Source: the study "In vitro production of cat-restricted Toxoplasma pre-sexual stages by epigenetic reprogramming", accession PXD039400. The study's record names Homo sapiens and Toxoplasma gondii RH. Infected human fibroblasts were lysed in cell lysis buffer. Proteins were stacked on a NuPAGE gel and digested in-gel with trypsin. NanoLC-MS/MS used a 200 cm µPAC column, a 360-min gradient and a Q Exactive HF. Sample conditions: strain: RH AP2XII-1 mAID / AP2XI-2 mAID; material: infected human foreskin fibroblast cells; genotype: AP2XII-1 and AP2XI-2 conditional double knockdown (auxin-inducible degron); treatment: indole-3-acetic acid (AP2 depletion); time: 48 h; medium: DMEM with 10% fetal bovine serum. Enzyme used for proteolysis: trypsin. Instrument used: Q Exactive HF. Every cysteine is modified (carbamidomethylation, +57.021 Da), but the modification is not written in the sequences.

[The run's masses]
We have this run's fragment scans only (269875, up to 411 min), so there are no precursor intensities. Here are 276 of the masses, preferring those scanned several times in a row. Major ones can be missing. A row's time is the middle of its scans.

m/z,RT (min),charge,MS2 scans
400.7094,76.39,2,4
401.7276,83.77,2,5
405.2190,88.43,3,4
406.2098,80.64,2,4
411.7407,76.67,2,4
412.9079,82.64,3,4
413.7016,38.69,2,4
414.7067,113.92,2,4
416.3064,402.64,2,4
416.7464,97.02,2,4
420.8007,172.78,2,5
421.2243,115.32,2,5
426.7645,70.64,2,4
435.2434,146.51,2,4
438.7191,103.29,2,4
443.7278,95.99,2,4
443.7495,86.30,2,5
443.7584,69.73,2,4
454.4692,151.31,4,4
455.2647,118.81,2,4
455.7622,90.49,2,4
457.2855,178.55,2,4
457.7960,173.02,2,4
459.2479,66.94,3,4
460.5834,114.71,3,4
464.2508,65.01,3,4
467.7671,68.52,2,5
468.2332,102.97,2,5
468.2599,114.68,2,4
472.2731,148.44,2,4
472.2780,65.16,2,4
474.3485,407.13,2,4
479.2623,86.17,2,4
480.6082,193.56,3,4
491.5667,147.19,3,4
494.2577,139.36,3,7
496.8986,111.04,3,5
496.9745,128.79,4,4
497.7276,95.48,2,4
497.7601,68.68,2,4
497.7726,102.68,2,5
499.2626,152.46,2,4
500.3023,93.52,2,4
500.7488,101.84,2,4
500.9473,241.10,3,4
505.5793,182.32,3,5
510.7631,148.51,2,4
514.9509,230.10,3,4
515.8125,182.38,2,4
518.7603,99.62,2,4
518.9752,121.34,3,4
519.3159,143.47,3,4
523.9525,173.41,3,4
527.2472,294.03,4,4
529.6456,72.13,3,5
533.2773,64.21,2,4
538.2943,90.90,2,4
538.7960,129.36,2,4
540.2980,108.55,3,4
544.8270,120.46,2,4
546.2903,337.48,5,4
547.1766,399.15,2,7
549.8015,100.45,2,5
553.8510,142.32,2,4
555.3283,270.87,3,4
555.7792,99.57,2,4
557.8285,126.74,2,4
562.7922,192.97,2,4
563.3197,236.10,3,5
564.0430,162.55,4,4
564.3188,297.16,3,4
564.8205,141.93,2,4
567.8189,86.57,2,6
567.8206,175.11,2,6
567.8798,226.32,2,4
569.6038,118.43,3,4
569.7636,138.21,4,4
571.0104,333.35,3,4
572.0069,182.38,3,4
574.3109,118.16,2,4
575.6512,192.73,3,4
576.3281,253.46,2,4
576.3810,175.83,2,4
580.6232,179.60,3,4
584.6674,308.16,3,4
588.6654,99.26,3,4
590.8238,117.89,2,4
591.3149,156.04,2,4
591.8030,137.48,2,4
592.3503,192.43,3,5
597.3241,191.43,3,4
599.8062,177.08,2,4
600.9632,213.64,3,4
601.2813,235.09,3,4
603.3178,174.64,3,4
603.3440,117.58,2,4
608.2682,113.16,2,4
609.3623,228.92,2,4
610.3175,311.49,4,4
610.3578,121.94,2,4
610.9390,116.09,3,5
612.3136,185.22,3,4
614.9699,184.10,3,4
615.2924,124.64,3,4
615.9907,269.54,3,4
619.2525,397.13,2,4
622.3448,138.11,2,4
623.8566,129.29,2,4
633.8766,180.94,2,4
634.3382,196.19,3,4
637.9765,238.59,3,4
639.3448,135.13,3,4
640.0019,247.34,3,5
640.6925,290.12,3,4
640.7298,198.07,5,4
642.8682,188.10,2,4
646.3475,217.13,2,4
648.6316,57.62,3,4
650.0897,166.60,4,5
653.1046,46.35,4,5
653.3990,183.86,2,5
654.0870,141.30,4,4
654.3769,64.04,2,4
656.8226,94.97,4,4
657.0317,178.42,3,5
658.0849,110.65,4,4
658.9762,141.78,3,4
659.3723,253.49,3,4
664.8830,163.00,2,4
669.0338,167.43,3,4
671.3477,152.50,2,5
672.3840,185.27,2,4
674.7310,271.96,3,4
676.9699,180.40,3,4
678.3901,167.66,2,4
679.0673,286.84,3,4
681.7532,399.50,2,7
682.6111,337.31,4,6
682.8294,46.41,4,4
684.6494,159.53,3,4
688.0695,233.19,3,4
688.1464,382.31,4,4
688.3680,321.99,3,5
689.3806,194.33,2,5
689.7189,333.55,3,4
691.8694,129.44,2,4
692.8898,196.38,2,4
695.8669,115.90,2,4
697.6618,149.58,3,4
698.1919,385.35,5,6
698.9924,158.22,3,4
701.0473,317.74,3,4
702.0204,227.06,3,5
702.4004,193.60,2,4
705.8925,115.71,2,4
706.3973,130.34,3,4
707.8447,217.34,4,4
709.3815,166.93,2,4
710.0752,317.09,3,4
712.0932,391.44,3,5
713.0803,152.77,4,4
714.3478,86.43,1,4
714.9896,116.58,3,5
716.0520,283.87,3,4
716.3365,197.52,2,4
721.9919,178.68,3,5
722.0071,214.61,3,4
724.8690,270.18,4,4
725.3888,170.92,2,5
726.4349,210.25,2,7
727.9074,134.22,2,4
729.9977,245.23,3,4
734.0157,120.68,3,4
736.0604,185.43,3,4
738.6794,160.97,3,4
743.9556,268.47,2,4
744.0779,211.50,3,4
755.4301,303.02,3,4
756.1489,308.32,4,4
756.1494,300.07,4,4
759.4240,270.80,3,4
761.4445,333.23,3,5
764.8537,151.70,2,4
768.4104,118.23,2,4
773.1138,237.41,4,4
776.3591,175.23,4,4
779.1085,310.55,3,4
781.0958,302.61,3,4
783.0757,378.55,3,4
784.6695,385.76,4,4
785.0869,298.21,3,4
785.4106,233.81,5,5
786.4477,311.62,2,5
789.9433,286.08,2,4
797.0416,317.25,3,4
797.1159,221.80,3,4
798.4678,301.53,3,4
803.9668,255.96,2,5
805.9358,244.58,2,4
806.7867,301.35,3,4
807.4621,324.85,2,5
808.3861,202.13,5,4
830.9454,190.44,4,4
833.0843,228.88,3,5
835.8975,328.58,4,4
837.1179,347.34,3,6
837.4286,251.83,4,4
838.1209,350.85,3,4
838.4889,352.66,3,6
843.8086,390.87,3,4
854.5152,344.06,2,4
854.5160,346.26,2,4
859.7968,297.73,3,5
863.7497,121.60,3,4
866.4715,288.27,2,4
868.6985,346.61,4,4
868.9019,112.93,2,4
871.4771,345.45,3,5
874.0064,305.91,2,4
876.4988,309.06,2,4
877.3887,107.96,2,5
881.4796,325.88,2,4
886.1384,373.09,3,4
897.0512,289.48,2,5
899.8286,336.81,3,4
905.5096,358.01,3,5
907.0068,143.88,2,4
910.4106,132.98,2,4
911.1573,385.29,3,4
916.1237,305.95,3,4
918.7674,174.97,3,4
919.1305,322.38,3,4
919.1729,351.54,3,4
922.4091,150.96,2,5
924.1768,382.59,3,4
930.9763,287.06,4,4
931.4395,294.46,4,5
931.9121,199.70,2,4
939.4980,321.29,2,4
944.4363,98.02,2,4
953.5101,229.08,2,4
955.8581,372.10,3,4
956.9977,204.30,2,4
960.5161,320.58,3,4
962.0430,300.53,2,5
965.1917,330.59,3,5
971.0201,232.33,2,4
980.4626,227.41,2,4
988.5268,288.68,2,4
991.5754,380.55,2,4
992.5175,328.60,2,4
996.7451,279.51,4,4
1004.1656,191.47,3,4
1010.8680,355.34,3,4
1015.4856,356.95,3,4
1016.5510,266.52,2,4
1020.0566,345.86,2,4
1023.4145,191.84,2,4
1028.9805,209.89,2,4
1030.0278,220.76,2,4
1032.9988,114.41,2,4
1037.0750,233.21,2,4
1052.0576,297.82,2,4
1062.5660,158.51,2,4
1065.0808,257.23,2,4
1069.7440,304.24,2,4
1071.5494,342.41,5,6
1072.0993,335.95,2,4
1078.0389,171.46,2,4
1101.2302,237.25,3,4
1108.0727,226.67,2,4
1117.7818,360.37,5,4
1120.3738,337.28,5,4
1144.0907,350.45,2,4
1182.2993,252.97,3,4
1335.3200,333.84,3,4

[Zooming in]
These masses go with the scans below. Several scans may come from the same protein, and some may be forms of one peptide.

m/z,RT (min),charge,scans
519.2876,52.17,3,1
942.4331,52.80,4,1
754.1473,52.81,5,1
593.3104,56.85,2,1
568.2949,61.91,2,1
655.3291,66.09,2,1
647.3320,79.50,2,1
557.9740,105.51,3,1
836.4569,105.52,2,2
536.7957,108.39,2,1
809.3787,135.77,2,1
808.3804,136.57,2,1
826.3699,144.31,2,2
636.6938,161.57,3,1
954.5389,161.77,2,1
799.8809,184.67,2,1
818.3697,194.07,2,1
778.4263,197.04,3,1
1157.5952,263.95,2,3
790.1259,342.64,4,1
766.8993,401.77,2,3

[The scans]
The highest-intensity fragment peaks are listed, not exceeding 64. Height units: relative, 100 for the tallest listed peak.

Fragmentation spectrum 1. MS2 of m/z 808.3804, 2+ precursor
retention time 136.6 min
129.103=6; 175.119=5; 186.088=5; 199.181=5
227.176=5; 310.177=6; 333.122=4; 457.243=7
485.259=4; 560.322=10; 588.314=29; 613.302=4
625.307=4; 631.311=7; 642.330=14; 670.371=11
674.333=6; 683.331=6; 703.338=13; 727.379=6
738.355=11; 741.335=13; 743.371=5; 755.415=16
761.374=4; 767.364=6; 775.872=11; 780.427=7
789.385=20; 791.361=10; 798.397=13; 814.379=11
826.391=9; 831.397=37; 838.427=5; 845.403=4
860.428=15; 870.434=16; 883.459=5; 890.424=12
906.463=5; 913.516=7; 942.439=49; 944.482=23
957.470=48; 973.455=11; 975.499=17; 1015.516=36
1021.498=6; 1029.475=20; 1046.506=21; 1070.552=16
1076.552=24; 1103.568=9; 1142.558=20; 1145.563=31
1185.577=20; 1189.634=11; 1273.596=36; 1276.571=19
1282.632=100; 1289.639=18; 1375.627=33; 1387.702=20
Hits:
  ANM[Oxidation]PDISDLNAFYK picked at isotope +1: 99%
From: arginine--tRNA ligase (BN1205_008800, A0A0F7UU48, Toxoplasma gondii)
Ion assignments: [(1282.632, "y(11)"), (957.470, "y(8)"), (1185.577, "y(10)"), (755.415, "y(6)"), (1070.552, "y(9)"), (870.434, "y(7)"), (642.330, "y(5)"), (457.243, "y(3)"), (129.103, "y(1)-H2O"), (310.177, "y(2)"), (186.088, "b(2)"), (625.307, "y(5)-NH3"), (333.122, "b(3)")]

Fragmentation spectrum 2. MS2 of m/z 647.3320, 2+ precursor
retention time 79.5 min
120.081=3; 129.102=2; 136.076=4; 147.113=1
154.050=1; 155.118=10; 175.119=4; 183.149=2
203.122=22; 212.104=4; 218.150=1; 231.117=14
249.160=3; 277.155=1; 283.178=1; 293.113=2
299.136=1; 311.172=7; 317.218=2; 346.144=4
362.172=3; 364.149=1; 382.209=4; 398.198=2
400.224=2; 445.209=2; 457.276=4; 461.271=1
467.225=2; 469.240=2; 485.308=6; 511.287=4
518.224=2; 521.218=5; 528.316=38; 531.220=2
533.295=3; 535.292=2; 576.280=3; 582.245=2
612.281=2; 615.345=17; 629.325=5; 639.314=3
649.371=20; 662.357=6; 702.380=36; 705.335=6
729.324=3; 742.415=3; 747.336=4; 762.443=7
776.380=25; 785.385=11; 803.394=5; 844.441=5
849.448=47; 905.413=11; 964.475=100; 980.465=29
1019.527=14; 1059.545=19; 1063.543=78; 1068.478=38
Hits:
  VMVDFSSPNVAK: 99%
From: arginine--tRNA ligase (BN1205_008800, A0A0F7UU48, Toxoplasma gondii)
Ion assignments: [(964.475, "y(9)"), (1063.543, "y(10)"), (849.448, "y(8)"), (528.316, "y(5)"), (702.380, "y(7)"), (203.122, "a(2)"), (615.345, "y(6)"), (231.117, "b(2)"), (311.172, "int(PNV)"), (382.209, "int(PNVA)"), (511.287, "y(5)-NH3"), (346.144, "int(MVD)"), (212.104, "int(PN)"), (120.081, "immonium F"), (362.172, "int(VDF)"), (129.102, "y(1)-H2O"), (445.209, "b(4)"), (317.218, "y(3)"), (147.113, "y(1)"), (218.150, "y(2)"), (299.136, "int(SPN)")]

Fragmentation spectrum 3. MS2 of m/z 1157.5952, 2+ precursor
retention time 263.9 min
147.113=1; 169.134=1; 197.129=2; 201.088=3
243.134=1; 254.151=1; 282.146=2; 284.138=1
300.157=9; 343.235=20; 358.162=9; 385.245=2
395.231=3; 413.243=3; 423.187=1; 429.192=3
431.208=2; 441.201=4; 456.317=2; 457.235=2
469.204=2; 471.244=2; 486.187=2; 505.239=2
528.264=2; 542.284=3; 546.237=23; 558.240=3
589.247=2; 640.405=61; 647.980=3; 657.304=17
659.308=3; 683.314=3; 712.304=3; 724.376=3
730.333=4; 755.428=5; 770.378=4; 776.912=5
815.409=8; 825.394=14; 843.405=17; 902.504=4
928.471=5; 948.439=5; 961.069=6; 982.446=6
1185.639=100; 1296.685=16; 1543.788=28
Hits:
  EAVIEDITEQPWFDPSIPVK picked at isotope +1: 99%
From: U4/U6 small nuclear ribonucleoprotein, putative (BN1205_070080, A0A0F7V9Y0, Toxoplasma gondii)
Ion assignments: [(1185.639, "y(10)"), (640.405, "y(6)"), (1543.788, "y(13)"), (546.237, "int(PWFD)"), (343.235, "y(3)"), (657.304, "b(6)"), (1296.685, "y(11)-NH3"), (358.162, "int(IED)"), (300.157, "b(3)"), (755.428, "y(7)"), (902.504, "y(8)"), (201.088, "b(2)"), (542.284, "b(5)"), (395.231, "b(4)-H2O"), (413.243, "b(4)"), (471.244, "int(IEDI)"), (385.245, "a(4)"), (282.146, "b(3)-H2O"), (456.317, "y(4)"), (431.208, "int(PWF)"), (197.129, "int(PV)"), (243.134, "int(IE)"), (284.138, "int(PW)"), (169.134, "int(PV-CO)"), (147.113, "y(1)")]

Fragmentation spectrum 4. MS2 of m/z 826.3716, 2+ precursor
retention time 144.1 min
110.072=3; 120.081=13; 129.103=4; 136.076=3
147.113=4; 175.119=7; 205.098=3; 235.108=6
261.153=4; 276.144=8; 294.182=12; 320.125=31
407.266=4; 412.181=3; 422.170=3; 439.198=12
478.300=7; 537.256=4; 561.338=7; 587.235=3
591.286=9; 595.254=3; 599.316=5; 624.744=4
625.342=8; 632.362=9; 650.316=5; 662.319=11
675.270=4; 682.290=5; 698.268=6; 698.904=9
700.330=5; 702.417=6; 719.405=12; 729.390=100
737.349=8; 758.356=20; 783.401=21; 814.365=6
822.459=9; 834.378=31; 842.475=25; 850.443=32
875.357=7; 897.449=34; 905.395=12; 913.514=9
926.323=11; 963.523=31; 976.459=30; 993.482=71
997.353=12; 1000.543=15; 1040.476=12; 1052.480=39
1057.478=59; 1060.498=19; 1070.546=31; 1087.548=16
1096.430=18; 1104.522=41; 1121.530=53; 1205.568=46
Hits:
  FGDFQCNSAM[Oxidation]ALFK: 99%
From: arginine--tRNA ligase (BN1205_008800, A0A0F7UU48, Toxoplasma gondii)
Ion assignments: [(993.482, "y(9)-CH4SO"), (1057.478, "y(9)"), (897.449, "y(8)"), (320.125, "b(3)"), (783.401, "y(7)"), (120.081, "immonium F"), (294.182, "y(2)"), (625.342, "y(5)"), (478.300, "y(4)"), (561.338, "y(5)-CH4SO"), (129.103, "y(1)-H2O"), (147.113, "y(1)"), (407.266, "y(3)"), (595.254, "b(5)"), (205.098, "b(2)")]

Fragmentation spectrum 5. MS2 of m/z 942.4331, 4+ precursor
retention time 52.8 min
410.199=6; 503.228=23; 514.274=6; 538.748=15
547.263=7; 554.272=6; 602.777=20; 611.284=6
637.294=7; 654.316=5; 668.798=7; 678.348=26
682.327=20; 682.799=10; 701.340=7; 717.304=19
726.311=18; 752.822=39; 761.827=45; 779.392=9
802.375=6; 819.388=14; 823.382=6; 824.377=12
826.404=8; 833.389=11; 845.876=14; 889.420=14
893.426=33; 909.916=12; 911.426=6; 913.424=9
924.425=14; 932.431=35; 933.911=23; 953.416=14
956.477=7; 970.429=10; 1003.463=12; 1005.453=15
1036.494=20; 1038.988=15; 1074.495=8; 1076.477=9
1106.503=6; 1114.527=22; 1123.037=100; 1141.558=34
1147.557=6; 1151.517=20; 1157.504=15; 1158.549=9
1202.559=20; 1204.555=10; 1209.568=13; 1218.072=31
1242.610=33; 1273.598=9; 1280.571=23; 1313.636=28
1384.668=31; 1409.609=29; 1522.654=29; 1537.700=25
Hits:
  GRPAGDGAHADAQCSAPAAGSPVQKEEDEQTPEFSAK: 99%
From: U4/U6 small nuclear ribonucleoprotein, putative (BN1205_070080, A0A0F7V9Y0, Toxoplasma gondii)
Ion assignments: [(1123.037, "y(21)++"), (761.827, "b(16)++"), (752.822, "b(16)-H2O++"), (1522.654, "b(16)"), (1409.609, "y(12)"), (678.348, "y(6)"), (1537.700, "y(13)"), (1280.571, "y(11)"), (503.228, "b(11)++"), (1114.527, "y(21)-NH3++"), (1151.517, "y(10)"), (682.327, "b(8)"), (1036.494, "y(9)"), (602.777, "b(13)++"), (717.304, "b(15)-H2O++"), (726.311, "b(15)++"), (1005.453, "b(11)"), (538.748, "b(12)++"), (1038.988, "y(19)++"), (845.876, "b(18)++"), (819.388, "b(9)"), (953.416, "b(21)++"), (909.916, "b(20)++"), (1003.463, "y(18)++"), (824.377, "y(14)-H2O++"), (833.389, "y(14)++"), (1204.555, "b(13)"), (682.799, "b(14)++"), (1076.477, "b(12)"), (779.392, "y(7)"), (1158.549, "y(22)++"), (1074.495, "y(20)++"), (611.284, "b(7)"), (410.199, "b(9)++"), (1106.503, "b(24)-H2O++"), (554.272, "b(6)")]

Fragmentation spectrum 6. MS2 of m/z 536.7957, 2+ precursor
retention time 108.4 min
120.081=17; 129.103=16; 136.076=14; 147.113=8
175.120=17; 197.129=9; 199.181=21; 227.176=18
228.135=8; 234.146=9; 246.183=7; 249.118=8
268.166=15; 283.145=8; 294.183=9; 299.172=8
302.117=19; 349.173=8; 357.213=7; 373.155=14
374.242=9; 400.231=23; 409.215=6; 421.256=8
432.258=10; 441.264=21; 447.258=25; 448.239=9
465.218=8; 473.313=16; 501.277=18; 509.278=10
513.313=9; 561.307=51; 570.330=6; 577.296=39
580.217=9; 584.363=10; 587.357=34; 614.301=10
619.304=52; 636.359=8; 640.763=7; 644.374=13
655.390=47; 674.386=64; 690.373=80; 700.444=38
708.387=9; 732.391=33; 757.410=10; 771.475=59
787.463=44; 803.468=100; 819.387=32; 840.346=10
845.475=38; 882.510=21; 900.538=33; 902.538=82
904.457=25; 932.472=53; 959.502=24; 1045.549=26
Hits:
  [Acetyl]-MQALNVQVK: 99%
From: arginine--tRNA ligase (BN1205_008800, A0A0F7UU48, Toxoplasma gondii)
Ion assignments: [(771.475, "y(7)"), (700.444, "y(6)"), (587.357, "y(5)"), (882.510, "y(8)-NH3"), (302.117, "b(2)"), (129.103, "y(1)-H2O"), (473.313, "y(4)"), (373.155, "b(3)"), (294.183, "y(5)++"), (374.242, "y(3)"), (147.113, "y(1)"), (246.183, "y(2)"), (357.213, "y(3)-NH3"), (570.330, "y(5)-NH3")]

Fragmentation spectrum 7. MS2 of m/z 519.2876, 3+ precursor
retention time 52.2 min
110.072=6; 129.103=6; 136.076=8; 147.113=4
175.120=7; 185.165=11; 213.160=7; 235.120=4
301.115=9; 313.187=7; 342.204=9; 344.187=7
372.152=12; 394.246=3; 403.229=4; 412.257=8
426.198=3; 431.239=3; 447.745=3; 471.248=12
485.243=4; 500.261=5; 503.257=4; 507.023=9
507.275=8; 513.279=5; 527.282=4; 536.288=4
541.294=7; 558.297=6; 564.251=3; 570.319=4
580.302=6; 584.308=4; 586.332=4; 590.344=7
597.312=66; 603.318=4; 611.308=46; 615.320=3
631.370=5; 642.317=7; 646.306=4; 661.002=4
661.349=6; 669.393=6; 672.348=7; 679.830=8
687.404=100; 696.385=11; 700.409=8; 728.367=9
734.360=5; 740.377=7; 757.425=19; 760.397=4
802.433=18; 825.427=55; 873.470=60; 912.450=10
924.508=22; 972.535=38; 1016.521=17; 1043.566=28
Hits:
  VLGDQAVADPSKVEK: 90%
From: U4/U6 small nuclear ribonucleoprotein, putative (BN1205_070080, A0A0F7V9Y0, Toxoplasma gondii)
Ion assignments: [(687.404, "y(6)"), (873.470, "y(8)"), (972.535, "y(9)"), (1043.566, "y(10)"), (802.433, "y(7)"), (372.152, "int(GDQA)"), (185.165, "a(2)"), (301.115, "int(GDQ)"), (412.257, "int(PSKV)"), (213.160, "b(2)"), (672.348, "y(13)++"), (590.344, "y(5)"), (313.187, "int(PSK)"), (129.103, "y(1)-H2O"), (669.393, "y(6)-H2O"), (513.279, "prec-H2O+++"), (584.308, "b(6)"), (147.113, "y(1)")]

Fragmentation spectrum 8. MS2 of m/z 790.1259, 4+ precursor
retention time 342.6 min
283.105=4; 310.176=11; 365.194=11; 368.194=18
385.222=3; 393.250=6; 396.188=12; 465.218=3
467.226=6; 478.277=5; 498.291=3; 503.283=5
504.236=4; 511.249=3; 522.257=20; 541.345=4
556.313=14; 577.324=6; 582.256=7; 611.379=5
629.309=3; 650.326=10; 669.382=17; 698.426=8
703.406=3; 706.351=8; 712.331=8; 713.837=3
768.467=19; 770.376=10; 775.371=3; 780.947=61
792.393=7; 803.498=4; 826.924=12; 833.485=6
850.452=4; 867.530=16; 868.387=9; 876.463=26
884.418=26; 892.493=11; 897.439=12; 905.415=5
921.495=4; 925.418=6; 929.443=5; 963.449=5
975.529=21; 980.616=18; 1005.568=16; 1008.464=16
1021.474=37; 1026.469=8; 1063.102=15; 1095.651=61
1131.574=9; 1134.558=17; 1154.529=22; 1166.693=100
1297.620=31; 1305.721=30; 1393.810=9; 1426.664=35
Hits:
  INHIGDW[Dioxidation]GTQFGM[Oxidation]LIEYLHSQFPDYK: 90%
From: arginine--tRNA ligase (BN1205_008800, A0A0F7UU48, Toxoplasma gondii)
Ion assignments: [(1021.474, "y(8)"), (1426.664, "y(11)"), (1297.620, "y(10)"), (884.418, "y(7)"), (1154.529, "b(10)"), (522.257, "y(4)"), (1134.558, "y(9)"), (1008.464, "b(9)-H2O"), (826.924, "y(13)++"), (310.176, "y(2)"), (365.194, "b(3)"), (770.376, "y(12)++"), (650.326, "b(6)"), (868.387, "b(7)"), (1026.469, "b(9)"), (925.418, "b(8)"), (478.277, "b(4)"), (465.218, "int(FGM[Oxidation]L)"), (713.837, "y(11)++")]

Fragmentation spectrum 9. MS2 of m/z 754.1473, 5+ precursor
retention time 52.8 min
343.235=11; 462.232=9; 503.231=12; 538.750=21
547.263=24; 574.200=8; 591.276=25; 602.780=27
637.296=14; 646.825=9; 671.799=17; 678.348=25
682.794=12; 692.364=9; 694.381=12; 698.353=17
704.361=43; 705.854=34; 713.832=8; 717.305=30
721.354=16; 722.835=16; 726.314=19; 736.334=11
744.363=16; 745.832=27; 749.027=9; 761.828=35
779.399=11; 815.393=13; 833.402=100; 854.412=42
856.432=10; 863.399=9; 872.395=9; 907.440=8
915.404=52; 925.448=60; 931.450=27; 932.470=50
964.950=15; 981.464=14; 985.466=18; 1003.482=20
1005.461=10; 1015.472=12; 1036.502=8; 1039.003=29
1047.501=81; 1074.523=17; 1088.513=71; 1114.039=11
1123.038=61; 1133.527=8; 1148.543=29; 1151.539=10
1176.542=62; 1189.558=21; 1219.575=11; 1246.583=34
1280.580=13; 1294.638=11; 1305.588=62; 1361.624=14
The same neutral mass as scan 5, at another charge and at about the same time. Shared peaks include scan 5's y(7), y(9), y(10), y(11), y(14)++, y(18)++, y(19)++ and y(21)++.
Hits:
  GRPAGDGAHADAQCSAPAAGSPVQKEEDEQTPEFSAK: 90%
From: U4/U6 small nuclear ribonucleoprotein, putative (BN1205_070080, A0A0F7V9Y0, Toxoplasma gondii)
Ion assignments: [(833.402, "y(14)++"), (1123.038, "y(21)++"), (761.828, "b(16)++"), (717.305, "b(15)-H2O++"), (1039.003, "y(19)++"), (602.780, "b(13)++"), (931.450, "y(16)++"), (678.348, "y(6)"), (538.750, "b(12)++"), (1003.482, "y(18)++"), (726.314, "b(15)++"), (1074.523, "y(20)++"), (1280.580, "y(11)"), (503.231, "b(11)++"), (682.794, "b(14)++"), (1114.039, "y(21)-H2O++"), (779.399, "y(7)"), (1151.539, "y(10)"), (1005.461, "b(11)"), (872.395, "b(19)-H2O++"), (749.027, "y(21)+++"), (1036.502, "y(9)"), (1133.527, "y(10)-H2O"), (907.440, "y(8)")]
Another precursor seems to contribute: AEEEDVELEESAR (2+), giving y(4) 462.232, b(5) 574.200, y(5) 591.276, y(6) 704.361, b(8) 915.404, y(8) 932.470, y(9) 1047.501, y(10) 1176.542, y(11) 1305.588

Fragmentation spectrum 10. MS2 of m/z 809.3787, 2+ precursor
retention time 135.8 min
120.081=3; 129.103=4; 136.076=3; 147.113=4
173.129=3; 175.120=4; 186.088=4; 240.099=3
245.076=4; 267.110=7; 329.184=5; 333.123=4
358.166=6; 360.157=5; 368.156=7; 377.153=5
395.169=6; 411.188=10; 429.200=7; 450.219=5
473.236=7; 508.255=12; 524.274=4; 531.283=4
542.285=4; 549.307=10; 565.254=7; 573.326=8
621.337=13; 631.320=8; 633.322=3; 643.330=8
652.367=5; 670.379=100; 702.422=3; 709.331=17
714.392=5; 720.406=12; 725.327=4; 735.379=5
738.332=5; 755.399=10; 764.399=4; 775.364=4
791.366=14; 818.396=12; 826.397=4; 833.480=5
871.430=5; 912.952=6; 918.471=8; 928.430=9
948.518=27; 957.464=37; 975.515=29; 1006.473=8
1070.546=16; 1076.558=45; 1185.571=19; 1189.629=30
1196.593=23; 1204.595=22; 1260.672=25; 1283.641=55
Hits:
  ANM[Oxidation]PDISDLNAFYK picked at isotope +3: 60%
From: arginine--tRNA ligase (BN1205_008800, A0A0F7UU48, Toxoplasma gondii), if the peptide is right
Ion assignments: [(957.464, "y(8)"), (1185.571, "y(10)"), (1070.546, "y(9)"), (755.399, "y(6)"), (147.113, "y(1)"), (186.088, "b(2)"), (333.123, "b(3)"), (129.103, "y(1)-H2O"), (136.076, "immonium Y"), (120.081, "immonium F")]

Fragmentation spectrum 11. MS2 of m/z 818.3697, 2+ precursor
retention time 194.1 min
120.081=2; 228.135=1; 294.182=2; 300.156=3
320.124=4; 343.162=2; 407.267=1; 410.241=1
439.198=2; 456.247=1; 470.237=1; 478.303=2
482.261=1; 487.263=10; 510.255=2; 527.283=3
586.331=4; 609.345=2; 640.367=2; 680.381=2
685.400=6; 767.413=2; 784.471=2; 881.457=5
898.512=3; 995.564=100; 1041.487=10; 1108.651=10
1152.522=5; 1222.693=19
Compared with scan 4, this peptide measures about 16.00 Da lighter. The peaks in common include scan 4's b(3), y(2), y(3) and y(4). Shifted by that mass: that scan's y(5) to 609.345, y(7) to 767.413, y(8) to 881.457, y(9) to 1041.487.
Hits:
  FGDFQCNSAMALFK: 99%
From: arginine--tRNA ligase (BN1205_008800, A0A0F7UU48, Toxoplasma gondii)
Ion assignments: [(1041.487, "y(9)"), (1152.522, "y(10)-NH3"), (881.457, "y(8)"), (320.124, "b(3)"), (767.413, "y(7)"), (478.303, "y(4)"), (680.381, "y(6)"), (609.345, "y(5)"), (294.182, "y(2)"), (120.081, "immonium F"), (407.267, "y(3)")]

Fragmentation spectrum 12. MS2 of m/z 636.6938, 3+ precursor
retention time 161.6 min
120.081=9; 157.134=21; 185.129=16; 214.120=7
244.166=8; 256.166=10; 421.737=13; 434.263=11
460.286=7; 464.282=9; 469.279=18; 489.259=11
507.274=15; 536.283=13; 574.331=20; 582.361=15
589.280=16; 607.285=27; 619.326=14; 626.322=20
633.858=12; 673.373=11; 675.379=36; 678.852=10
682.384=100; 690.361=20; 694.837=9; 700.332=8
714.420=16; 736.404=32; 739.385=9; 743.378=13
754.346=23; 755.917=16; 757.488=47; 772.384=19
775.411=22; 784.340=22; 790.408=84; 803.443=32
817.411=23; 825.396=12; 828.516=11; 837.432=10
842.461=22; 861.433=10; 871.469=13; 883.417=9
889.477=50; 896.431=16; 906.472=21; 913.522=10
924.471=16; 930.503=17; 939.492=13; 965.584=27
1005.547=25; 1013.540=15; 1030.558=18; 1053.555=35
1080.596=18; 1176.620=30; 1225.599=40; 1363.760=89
Hits:
  ALAAAFPSVDHAPIITVSK: 99%
From: arginine--tRNA ligase (BN1205_008800, A0A0F7UU48, Toxoplasma gondii)
Ion assignments: [(682.384, "y(13)++"), (1363.760, "y(13)"), (757.488, "y(7)"), (965.584, "y(9)"), (607.285, "int(PSVDHA)"), (157.134, "a(2)"), (1080.596, "y(10)"), (755.917, "y(14)++"), (185.129, "b(2)"), (633.858, "y(12)++"), (828.516, "y(8)"), (434.263, "y(4)"), (673.373, "y(13)-H2O++"), (256.166, "b(3)"), (120.081, "immonium F"), (214.120, "int(AAA)")]

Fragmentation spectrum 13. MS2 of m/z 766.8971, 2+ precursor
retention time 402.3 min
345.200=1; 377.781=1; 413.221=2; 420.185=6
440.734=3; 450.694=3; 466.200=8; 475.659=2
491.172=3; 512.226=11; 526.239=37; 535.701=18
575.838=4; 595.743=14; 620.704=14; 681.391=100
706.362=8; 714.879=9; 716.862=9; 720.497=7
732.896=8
Hits: unidentified

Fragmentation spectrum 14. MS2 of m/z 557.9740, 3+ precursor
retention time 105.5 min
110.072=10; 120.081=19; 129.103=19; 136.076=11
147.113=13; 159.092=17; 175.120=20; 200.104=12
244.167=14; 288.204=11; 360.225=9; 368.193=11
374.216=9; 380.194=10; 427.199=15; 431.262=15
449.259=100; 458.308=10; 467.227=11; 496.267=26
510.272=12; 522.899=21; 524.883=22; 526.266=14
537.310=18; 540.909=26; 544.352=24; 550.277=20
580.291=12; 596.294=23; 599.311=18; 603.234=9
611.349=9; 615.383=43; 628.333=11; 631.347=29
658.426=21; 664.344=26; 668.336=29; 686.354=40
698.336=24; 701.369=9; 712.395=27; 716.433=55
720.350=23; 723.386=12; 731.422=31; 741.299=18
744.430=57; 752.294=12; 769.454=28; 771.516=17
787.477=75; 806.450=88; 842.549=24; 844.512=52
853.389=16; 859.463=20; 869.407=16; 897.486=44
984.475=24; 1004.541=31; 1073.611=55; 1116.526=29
Hits:
  AGAASSVAAAQATALAAAAK: 90%
From: U4/U6 small nuclear ribonucleoprotein, putative (BN1205_070080, A0A0F7V9Y0, Toxoplasma gondii)
Ion assignments: [(449.259, "y(10)-H2O++"), (787.477, "y(9)"), (716.433, "y(8)"), (615.383, "y(7)"), (686.354, "b(9)"), (668.336, "b(9)-H2O"), (769.454, "y(9)-H2O"), (544.352, "y(6)"), (129.103, "y(1)-H2O"), (431.262, "y(5)"), (427.199, "b(6)-H2O"), (526.266, "b(7)-H2O"), (147.113, "y(1)"), (200.104, "b(3)"), (360.225, "y(4)")]

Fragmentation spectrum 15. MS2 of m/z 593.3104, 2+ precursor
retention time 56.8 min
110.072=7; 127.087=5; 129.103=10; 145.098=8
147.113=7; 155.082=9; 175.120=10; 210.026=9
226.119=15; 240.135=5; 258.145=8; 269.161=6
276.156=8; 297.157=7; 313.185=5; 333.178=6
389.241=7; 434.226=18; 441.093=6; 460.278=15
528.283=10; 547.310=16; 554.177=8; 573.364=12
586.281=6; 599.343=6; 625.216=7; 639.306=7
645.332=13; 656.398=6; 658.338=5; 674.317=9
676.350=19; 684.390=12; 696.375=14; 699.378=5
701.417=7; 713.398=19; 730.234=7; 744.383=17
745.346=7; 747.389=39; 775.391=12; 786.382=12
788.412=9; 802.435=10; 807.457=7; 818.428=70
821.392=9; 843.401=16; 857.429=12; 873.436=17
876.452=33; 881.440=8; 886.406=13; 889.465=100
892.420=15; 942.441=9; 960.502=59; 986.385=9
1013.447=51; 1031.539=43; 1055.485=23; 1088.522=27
Hits:
  GPAAAAAELTGEK: 99%
From: U4/U6 small nuclear ribonucleoprotein, putative (BN1205_070080, A0A0F7V9Y0, Toxoplasma gondii)
Ion assignments: [(889.465, "y(9)"), (818.428, "y(8)"), (960.502, "y(10)"), (1031.539, "y(11)"), (747.389, "y(7)"), (676.350, "y(6)"), (434.226, "y(4)"), (547.310, "y(5)"), (226.119, "b(3)"), (129.103, "y(1)-H2O"), (155.082, "b(2)"), (276.156, "y(2)"), (258.145, "y(2)-H2O"), (147.113, "y(1)"), (297.157, "b(4)"), (639.306, "b(8)"), (333.178, "y(3)"), (269.161, "a(4)"), (127.087, "a(2)"), (658.338, "y(6)-H2O"), (240.135, "int(PAA)")]

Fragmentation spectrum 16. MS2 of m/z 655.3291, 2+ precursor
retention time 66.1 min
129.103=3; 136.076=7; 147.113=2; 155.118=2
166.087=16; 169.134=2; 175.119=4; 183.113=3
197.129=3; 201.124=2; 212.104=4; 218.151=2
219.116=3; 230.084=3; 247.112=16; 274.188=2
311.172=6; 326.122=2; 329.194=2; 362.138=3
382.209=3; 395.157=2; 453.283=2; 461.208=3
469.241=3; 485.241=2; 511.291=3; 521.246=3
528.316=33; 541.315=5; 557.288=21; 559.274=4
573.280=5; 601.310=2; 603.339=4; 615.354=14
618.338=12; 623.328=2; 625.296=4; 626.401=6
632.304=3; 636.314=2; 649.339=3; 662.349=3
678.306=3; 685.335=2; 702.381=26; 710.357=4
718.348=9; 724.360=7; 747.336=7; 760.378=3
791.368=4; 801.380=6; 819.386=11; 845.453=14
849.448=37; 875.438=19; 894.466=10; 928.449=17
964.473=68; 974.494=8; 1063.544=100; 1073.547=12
Against scan 2, the neutral mass is about 15.99 Da heavier. Recurring here: scan 2's y(1), y(2), y(5), y(6), y(7), y(8), y(9) and y(10). Shifted by that mass: scan 2's b(2) to 247.112, b(4) to 461.208.
Hits:
  VM[Oxidation]VDFSSPNVAK: 99%
From: arginine--tRNA ligase (BN1205_008800, A0A0F7UU48, Toxoplasma gondii)
Ion assignments: [(1063.544, "y(10)"), (964.473, "y(9)"), (849.448, "y(8)"), (528.316, "y(5)"), (702.381, "y(7)"), (247.112, "b(2)"), (615.354, "y(6)"), (718.348, "b(7)-CH4SO"), (311.172, "int(PNV)"), (212.104, "int(PN)"), (382.209, "int(PNVA)"), (129.103, "y(1)-H2O"), (183.113, "b(2)-CH4SO"), (511.291, "y(5)-NH3"), (219.116, "a(2)"), (362.138, "int(M[Oxidation]VD)"), (461.208, "b(4)"), (623.328, "prec-CH4SO++"), (147.113, "y(1)"), (218.151, "y(2)"), (201.124, "y(2)-NH3")]

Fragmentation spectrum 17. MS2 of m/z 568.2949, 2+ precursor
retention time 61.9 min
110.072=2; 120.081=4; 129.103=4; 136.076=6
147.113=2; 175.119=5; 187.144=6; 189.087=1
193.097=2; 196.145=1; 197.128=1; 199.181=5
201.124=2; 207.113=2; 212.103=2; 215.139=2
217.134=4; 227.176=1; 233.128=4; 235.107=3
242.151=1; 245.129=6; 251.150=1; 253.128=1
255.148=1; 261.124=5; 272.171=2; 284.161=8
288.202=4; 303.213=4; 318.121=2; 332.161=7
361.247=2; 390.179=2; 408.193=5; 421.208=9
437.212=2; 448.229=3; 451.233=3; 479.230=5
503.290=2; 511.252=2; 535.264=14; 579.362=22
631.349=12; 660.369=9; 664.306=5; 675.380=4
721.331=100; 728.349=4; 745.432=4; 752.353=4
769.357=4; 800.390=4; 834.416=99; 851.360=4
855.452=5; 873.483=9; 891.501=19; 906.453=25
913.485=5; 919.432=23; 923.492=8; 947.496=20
Hits:
  STIIGESICR: 99%
From: arginine--tRNA ligase (BN1205_008800, A0A0F7UU48, Toxoplasma gondii)
Ion assignments: [(721.331, "y(6)"), (834.416, "y(7)"), (947.496, "y(8)"), (535.264, "y(4)"), (284.161, "b(3)-H2O"), (187.144, "int(TI-CO)"), (175.119, "y(1)"), (664.306, "y(5)"), (199.181, "int(II-CO)"), (448.229, "y(3)"), (215.139, "int(TI)"), (318.121, "y(2)-NH3"), (201.124, "int(SI)"), (189.087, "b(2)"), (197.128, "int(TI-H2O)"), (227.176, "int(II)")]

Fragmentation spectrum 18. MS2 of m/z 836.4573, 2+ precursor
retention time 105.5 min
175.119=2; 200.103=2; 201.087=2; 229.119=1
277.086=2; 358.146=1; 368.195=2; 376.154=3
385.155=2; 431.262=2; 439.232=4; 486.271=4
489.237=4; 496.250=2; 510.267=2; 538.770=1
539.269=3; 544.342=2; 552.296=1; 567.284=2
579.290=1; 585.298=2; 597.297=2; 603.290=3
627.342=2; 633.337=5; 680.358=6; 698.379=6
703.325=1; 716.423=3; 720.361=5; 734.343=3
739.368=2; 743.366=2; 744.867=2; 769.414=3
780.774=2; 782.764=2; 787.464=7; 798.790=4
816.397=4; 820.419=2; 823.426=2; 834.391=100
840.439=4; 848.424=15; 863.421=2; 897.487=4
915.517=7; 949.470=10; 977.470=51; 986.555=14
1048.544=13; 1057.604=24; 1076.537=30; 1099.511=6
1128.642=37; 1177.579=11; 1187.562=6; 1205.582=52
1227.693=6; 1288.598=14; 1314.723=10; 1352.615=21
Same neutral mass as scan 14, at another charge and at about the same time. Recurring here: that scan's b(3), y(5), y(6), y(8) and y(9).
Hits:
  AGAASSVAAAQATALAAAAK: 99%
From: U4/U6 small nuclear ribonucleoprotein, putative (BN1205_070080, A0A0F7V9Y0, Toxoplasma gondii)
Ion assignments: [(1128.642, "y(13)"), (1057.604, "y(12)"), (986.555, "y(11)"), (1314.723, "y(15)"), (915.517, "y(10)"), (787.464, "y(9)"), (1227.693, "y(14)"), (716.423, "y(8)"), (431.262, "y(5)"), (739.368, "b(10)-H2O"), (544.342, "y(6)"), (597.297, "b(8)-H2O"), (200.103, "b(3)")]

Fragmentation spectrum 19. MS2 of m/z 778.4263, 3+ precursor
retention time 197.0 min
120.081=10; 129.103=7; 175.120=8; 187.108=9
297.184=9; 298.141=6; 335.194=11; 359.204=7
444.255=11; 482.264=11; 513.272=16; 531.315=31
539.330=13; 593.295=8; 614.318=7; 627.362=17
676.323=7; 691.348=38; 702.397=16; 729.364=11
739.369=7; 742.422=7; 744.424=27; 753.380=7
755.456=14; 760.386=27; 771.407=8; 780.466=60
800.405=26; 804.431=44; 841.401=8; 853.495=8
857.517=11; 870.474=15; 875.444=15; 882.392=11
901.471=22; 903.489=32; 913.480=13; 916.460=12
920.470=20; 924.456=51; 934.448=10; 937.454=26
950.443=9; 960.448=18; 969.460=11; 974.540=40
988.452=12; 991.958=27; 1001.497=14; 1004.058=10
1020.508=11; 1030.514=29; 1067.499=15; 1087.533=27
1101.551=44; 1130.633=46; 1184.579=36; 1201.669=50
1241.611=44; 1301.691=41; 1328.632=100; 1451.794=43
Hits:
  VDINAQQLHLAGVAVICPSSLK: 90%
From: U4/U6 small nuclear ribonucleoprotein, putative (BN1205_070080, A0A0F7V9Y0, Toxoplasma gondii)
Ion assignments: [(1201.669, "y(12)"), (1130.633, "y(11)"), (804.431, "y(7)"), (1451.794, "y(14)"), (974.540, "y(9)"), (691.348, "y(6)"), (903.489, "y(8)"), (531.315, "y(5)"), (513.272, "b(5)"), (187.108, "a(2)"), (129.103, "y(1)-H2O")]
Another precursor seems to contribute: DVTVTAIGIGDMFHEKHESENLYSIACDKPQQVR (5+), giving y(1) 175.120, y(5) 627.362, y(6) 755.456, y(8) 1030.514, y(9) 1101.551

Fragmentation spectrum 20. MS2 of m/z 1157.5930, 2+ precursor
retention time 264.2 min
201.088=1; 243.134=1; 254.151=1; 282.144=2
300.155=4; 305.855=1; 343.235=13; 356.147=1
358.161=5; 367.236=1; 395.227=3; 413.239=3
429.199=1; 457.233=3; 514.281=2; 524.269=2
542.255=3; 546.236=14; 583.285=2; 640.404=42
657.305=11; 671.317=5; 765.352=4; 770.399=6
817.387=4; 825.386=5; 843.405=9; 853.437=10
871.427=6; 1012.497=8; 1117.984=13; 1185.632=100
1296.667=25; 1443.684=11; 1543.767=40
Hits:
  EAVIEDITEQPWFDPSIPVK picked at isotope +1: 90%
From: U4/U6 small nuclear ribonucleoprotein, putative (BN1205_070080, A0A0F7V9Y0, Toxoplasma gondii)
Ion assignments: [(1185.632, "y(10)"), (640.404, "y(6)"), (1543.767, "y(13)"), (1296.667, "y(11)-NH3"), (546.236, "int(PWFD)"), (343.235, "y(3)"), (657.305, "b(6)"), (853.437, "b(8)-H2O"), (770.399, "b(7)"), (871.427, "b(8)"), (358.161, "int(IED)"), (300.155, "b(3)"), (457.233, "int(VIED)"), (413.239, "b(4)"), (395.227, "b(4)-H2O"), (524.269, "b(5)-H2O"), (282.144, "b(3)-H2O"), (201.088, "b(2)"), (243.134, "int(IE)")]

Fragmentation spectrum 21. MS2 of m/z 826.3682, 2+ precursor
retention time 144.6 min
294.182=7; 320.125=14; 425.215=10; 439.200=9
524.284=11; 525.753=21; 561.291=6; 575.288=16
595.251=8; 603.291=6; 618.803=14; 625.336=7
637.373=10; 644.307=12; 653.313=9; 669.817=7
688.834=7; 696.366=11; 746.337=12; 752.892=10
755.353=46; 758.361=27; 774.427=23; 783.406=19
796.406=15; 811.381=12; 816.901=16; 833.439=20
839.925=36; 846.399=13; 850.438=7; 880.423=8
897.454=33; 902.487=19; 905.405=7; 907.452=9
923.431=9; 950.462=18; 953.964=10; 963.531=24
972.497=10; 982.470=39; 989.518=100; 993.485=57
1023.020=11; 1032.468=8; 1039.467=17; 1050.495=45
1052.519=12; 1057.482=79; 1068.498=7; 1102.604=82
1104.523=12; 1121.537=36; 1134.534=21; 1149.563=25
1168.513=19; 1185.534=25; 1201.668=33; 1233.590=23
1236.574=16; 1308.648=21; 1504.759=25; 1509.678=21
Same precursor as scan 4 and at about the same time. Shared peaks include that scan's b(3), b(5), y(2), y(5), y(7), y(8) and y(9).
Hits:
  FGDFQCNSAM[Oxidation]ALFK: 99%
From: arginine--tRNA ligase (BN1205_008800, A0A0F7UU48, Toxoplasma gondii)
Ion assignments: [(1057.482, "y(9)"), (993.485, "y(9)-CH4SO"), (1121.537, "y(10)-CH4SO"), (897.454, "y(8)"), (1185.534, "y(10)"), (783.406, "y(7)"), (1168.513, "y(10)-NH3"), (1039.467, "y(9)-H2O"), (320.125, "b(3)"), (696.366, "y(6)"), (880.423, "y(8)-NH3"), (595.251, "b(5)"), (625.336, "y(5)"), (294.182, "y(2)")]

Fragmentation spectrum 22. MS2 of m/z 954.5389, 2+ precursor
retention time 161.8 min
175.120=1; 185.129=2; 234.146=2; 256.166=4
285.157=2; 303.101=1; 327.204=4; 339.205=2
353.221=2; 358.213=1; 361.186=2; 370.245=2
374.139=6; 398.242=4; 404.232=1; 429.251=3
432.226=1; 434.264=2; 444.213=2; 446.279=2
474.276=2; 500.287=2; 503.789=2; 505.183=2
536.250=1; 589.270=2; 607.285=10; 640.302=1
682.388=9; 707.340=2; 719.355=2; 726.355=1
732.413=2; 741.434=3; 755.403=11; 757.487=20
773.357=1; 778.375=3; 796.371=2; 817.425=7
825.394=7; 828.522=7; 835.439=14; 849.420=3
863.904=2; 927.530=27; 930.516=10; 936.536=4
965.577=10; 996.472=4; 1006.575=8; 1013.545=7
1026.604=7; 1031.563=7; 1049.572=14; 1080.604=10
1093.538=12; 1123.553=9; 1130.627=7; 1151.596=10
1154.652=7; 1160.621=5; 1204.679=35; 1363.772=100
The same neutral mass as scan 12, in a different charge state and at about the same time. Shared peaks include that scan's b(3), y(4), y(7), y(8), y(9), y(10), y(13) and y(13)++.
Hits:
  ALAAAFPSVDHAPIITVSK: 99%
From: arginine--tRNA ligase (BN1205_008800, A0A0F7UU48, Toxoplasma gondii)
Ion assignments: [(1363.772, "y(13)"), (757.487, "y(7)"), (1080.604, "y(10)"), (965.577, "y(9)"), (607.285, "int(PSVDHA)"), (1151.596, "b(12)"), (682.388, "y(13)++"), (828.522, "y(8)"), (327.204, "b(4)"), (398.242, "b(5)"), (256.166, "b(3)"), (434.264, "y(4)"), (370.245, "a(5)"), (361.186, "int(AAAF)"), (185.129, "b(2)"), (234.146, "y(2)"), (536.250, "int(PSVDH)")]

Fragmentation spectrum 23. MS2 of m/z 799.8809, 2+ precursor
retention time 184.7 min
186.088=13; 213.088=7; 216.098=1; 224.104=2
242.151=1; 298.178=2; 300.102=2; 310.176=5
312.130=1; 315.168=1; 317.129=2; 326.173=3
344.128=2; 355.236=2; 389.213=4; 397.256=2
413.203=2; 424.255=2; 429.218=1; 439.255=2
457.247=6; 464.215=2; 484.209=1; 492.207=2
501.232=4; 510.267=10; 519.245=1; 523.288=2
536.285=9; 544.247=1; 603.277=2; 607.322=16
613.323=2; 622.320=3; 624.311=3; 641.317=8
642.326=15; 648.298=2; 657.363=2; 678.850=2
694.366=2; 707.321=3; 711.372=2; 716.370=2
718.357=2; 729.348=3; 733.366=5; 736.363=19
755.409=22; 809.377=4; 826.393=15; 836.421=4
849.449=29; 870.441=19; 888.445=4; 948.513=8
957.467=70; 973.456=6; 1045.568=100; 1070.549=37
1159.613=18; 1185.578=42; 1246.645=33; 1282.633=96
Hits:
  ANMPDISDLNAFYK: 99%
From: arginine--tRNA ligase (BN1205_008800, A0A0F7UU48, Toxoplasma gondii)
Ion assignments: [(1282.633, "y(11)"), (957.467, "y(8)"), (1185.578, "y(10)"), (1070.549, "y(9)"), (755.409, "y(6)"), (870.441, "y(7)"), (642.326, "y(5)"), (186.088, "b(2)"), (641.317, "int(PDISDL)"), (213.088, "int(PD)"), (457.247, "y(3)"), (310.176, "y(2)"), (326.173, "int(PDI)"), (413.203, "int(PDIS)"), (317.129, "b(3)"), (300.102, "b(3)-NH3"), (344.128, "int(MPD)")]

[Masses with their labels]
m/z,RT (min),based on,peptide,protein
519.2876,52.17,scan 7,VLGDQAVADPSKVEK,"U4/U6 small nuclear ribonucleoprotein, putative (A0A0F7V9Y0)"
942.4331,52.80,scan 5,GRPAGDGAHADAQCSAPAAGSPVQKEEDEQTPEFSAK,"U4/U6 small nuclear ribonucleoprotein, putative (A0A0F7V9Y0)"
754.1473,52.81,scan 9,GRPAGDGAHADAQCSAPAAGSPVQKEEDEQTPEFSAK,"U4/U6 small nuclear ribonucleoprotein, putative (A0A0F7V9Y0)"
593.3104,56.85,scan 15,GPAAAAAELTGEK,"U4/U6 small nuclear ribonucleoprotein, putative (A0A0F7V9Y0)"
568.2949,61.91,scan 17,STIIGESICR,arginine--tRNA ligase (A0A0F7UU48)
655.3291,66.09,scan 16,VM[Oxidation]VDFSSPNVAK,arginine--tRNA ligase (A0A0F7UU48)
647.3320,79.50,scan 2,VMVDFSSPNVAK,arginine--tRNA ligase (A0A0F7UU48)
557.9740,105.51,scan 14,AGAASSVAAAQATALAAAAK,"U4/U6 small nuclear ribonucleoprotein, putative (A0A0F7V9Y0)"
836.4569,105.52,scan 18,AGAASSVAAAQATALAAAAK,"U4/U6 small nuclear ribonucleoprotein, putative (A0A0F7V9Y0)"
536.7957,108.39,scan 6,[Acetyl]-MQALNVQVK,arginine--tRNA ligase (A0A0F7UU48)
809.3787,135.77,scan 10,ANM[Oxidation]PDISDLNAFYK picked at isotope +3 (uncertain),"arginine--tRNA ligase (A0A0F7UU48), if the peptide is right"
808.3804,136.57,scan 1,ANM[Oxidation]PDISDLNAFYK picked at isotope +1,arginine--tRNA ligase (A0A0F7UU48)
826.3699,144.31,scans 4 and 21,FGDFQCNSAM[Oxidation]ALFK,arginine--tRNA ligase (A0A0F7UU48)
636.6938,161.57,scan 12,ALAAAFPSVDHAPIITVSK,arginine--tRNA ligase (A0A0F7UU48)
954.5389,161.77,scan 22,ALAAAFPSVDHAPIITVSK,arginine--tRNA ligase (A0A0F7UU48)
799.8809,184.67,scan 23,ANMPDISDLNAFYK,arginine--tRNA ligase (A0A0F7UU48)
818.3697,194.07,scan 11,FGDFQCNSAMALFK,arginine--tRNA ligase (A0A0F7UU48)
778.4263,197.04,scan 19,VDINAQQLHLAGVAVICPSSLK,"U4/U6 small nuclear ribonucleoprotein, putative (A0A0F7V9Y0)"
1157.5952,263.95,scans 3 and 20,EAVIEDITEQPWFDPSIPVK picked at isotope +1,"U4/U6 small nuclear ribonucleoprotein, putative (A0A0F7V9Y0)"
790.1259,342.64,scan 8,INHIGDW[Dioxidation]GTQFGM[Oxidation]LIEYLHSQFPDYK,arginine--tRNA ligase (A0A0F7UU48)
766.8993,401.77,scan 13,unlabelled,-

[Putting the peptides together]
- Scans 1, 2, 4, 6, 8, 11, 12, 16, 17, 21, 22 and 23: 7 peptides of arginine--tRNA ligase (BN1205_008800, A0A0F7UU48, Toxoplasma gondii). These scans cover residues 1-9, 15-47, 133-144, 153-162 and 174-213 of its 607 residues. Scan 10 may belong here too.
- Scans 3, 5, 7, 9, 14, 15, 18, 19 and 20: 6 peptides of U4/U6 small nuclear ribonucleoprotein, putative (BN1205_070080, A0A0F7V9Y0, Toxoplasma gondii). These scans cover residues 107-139, 277-296, 350-386, 490-504 and 567-588 of its 693 residues.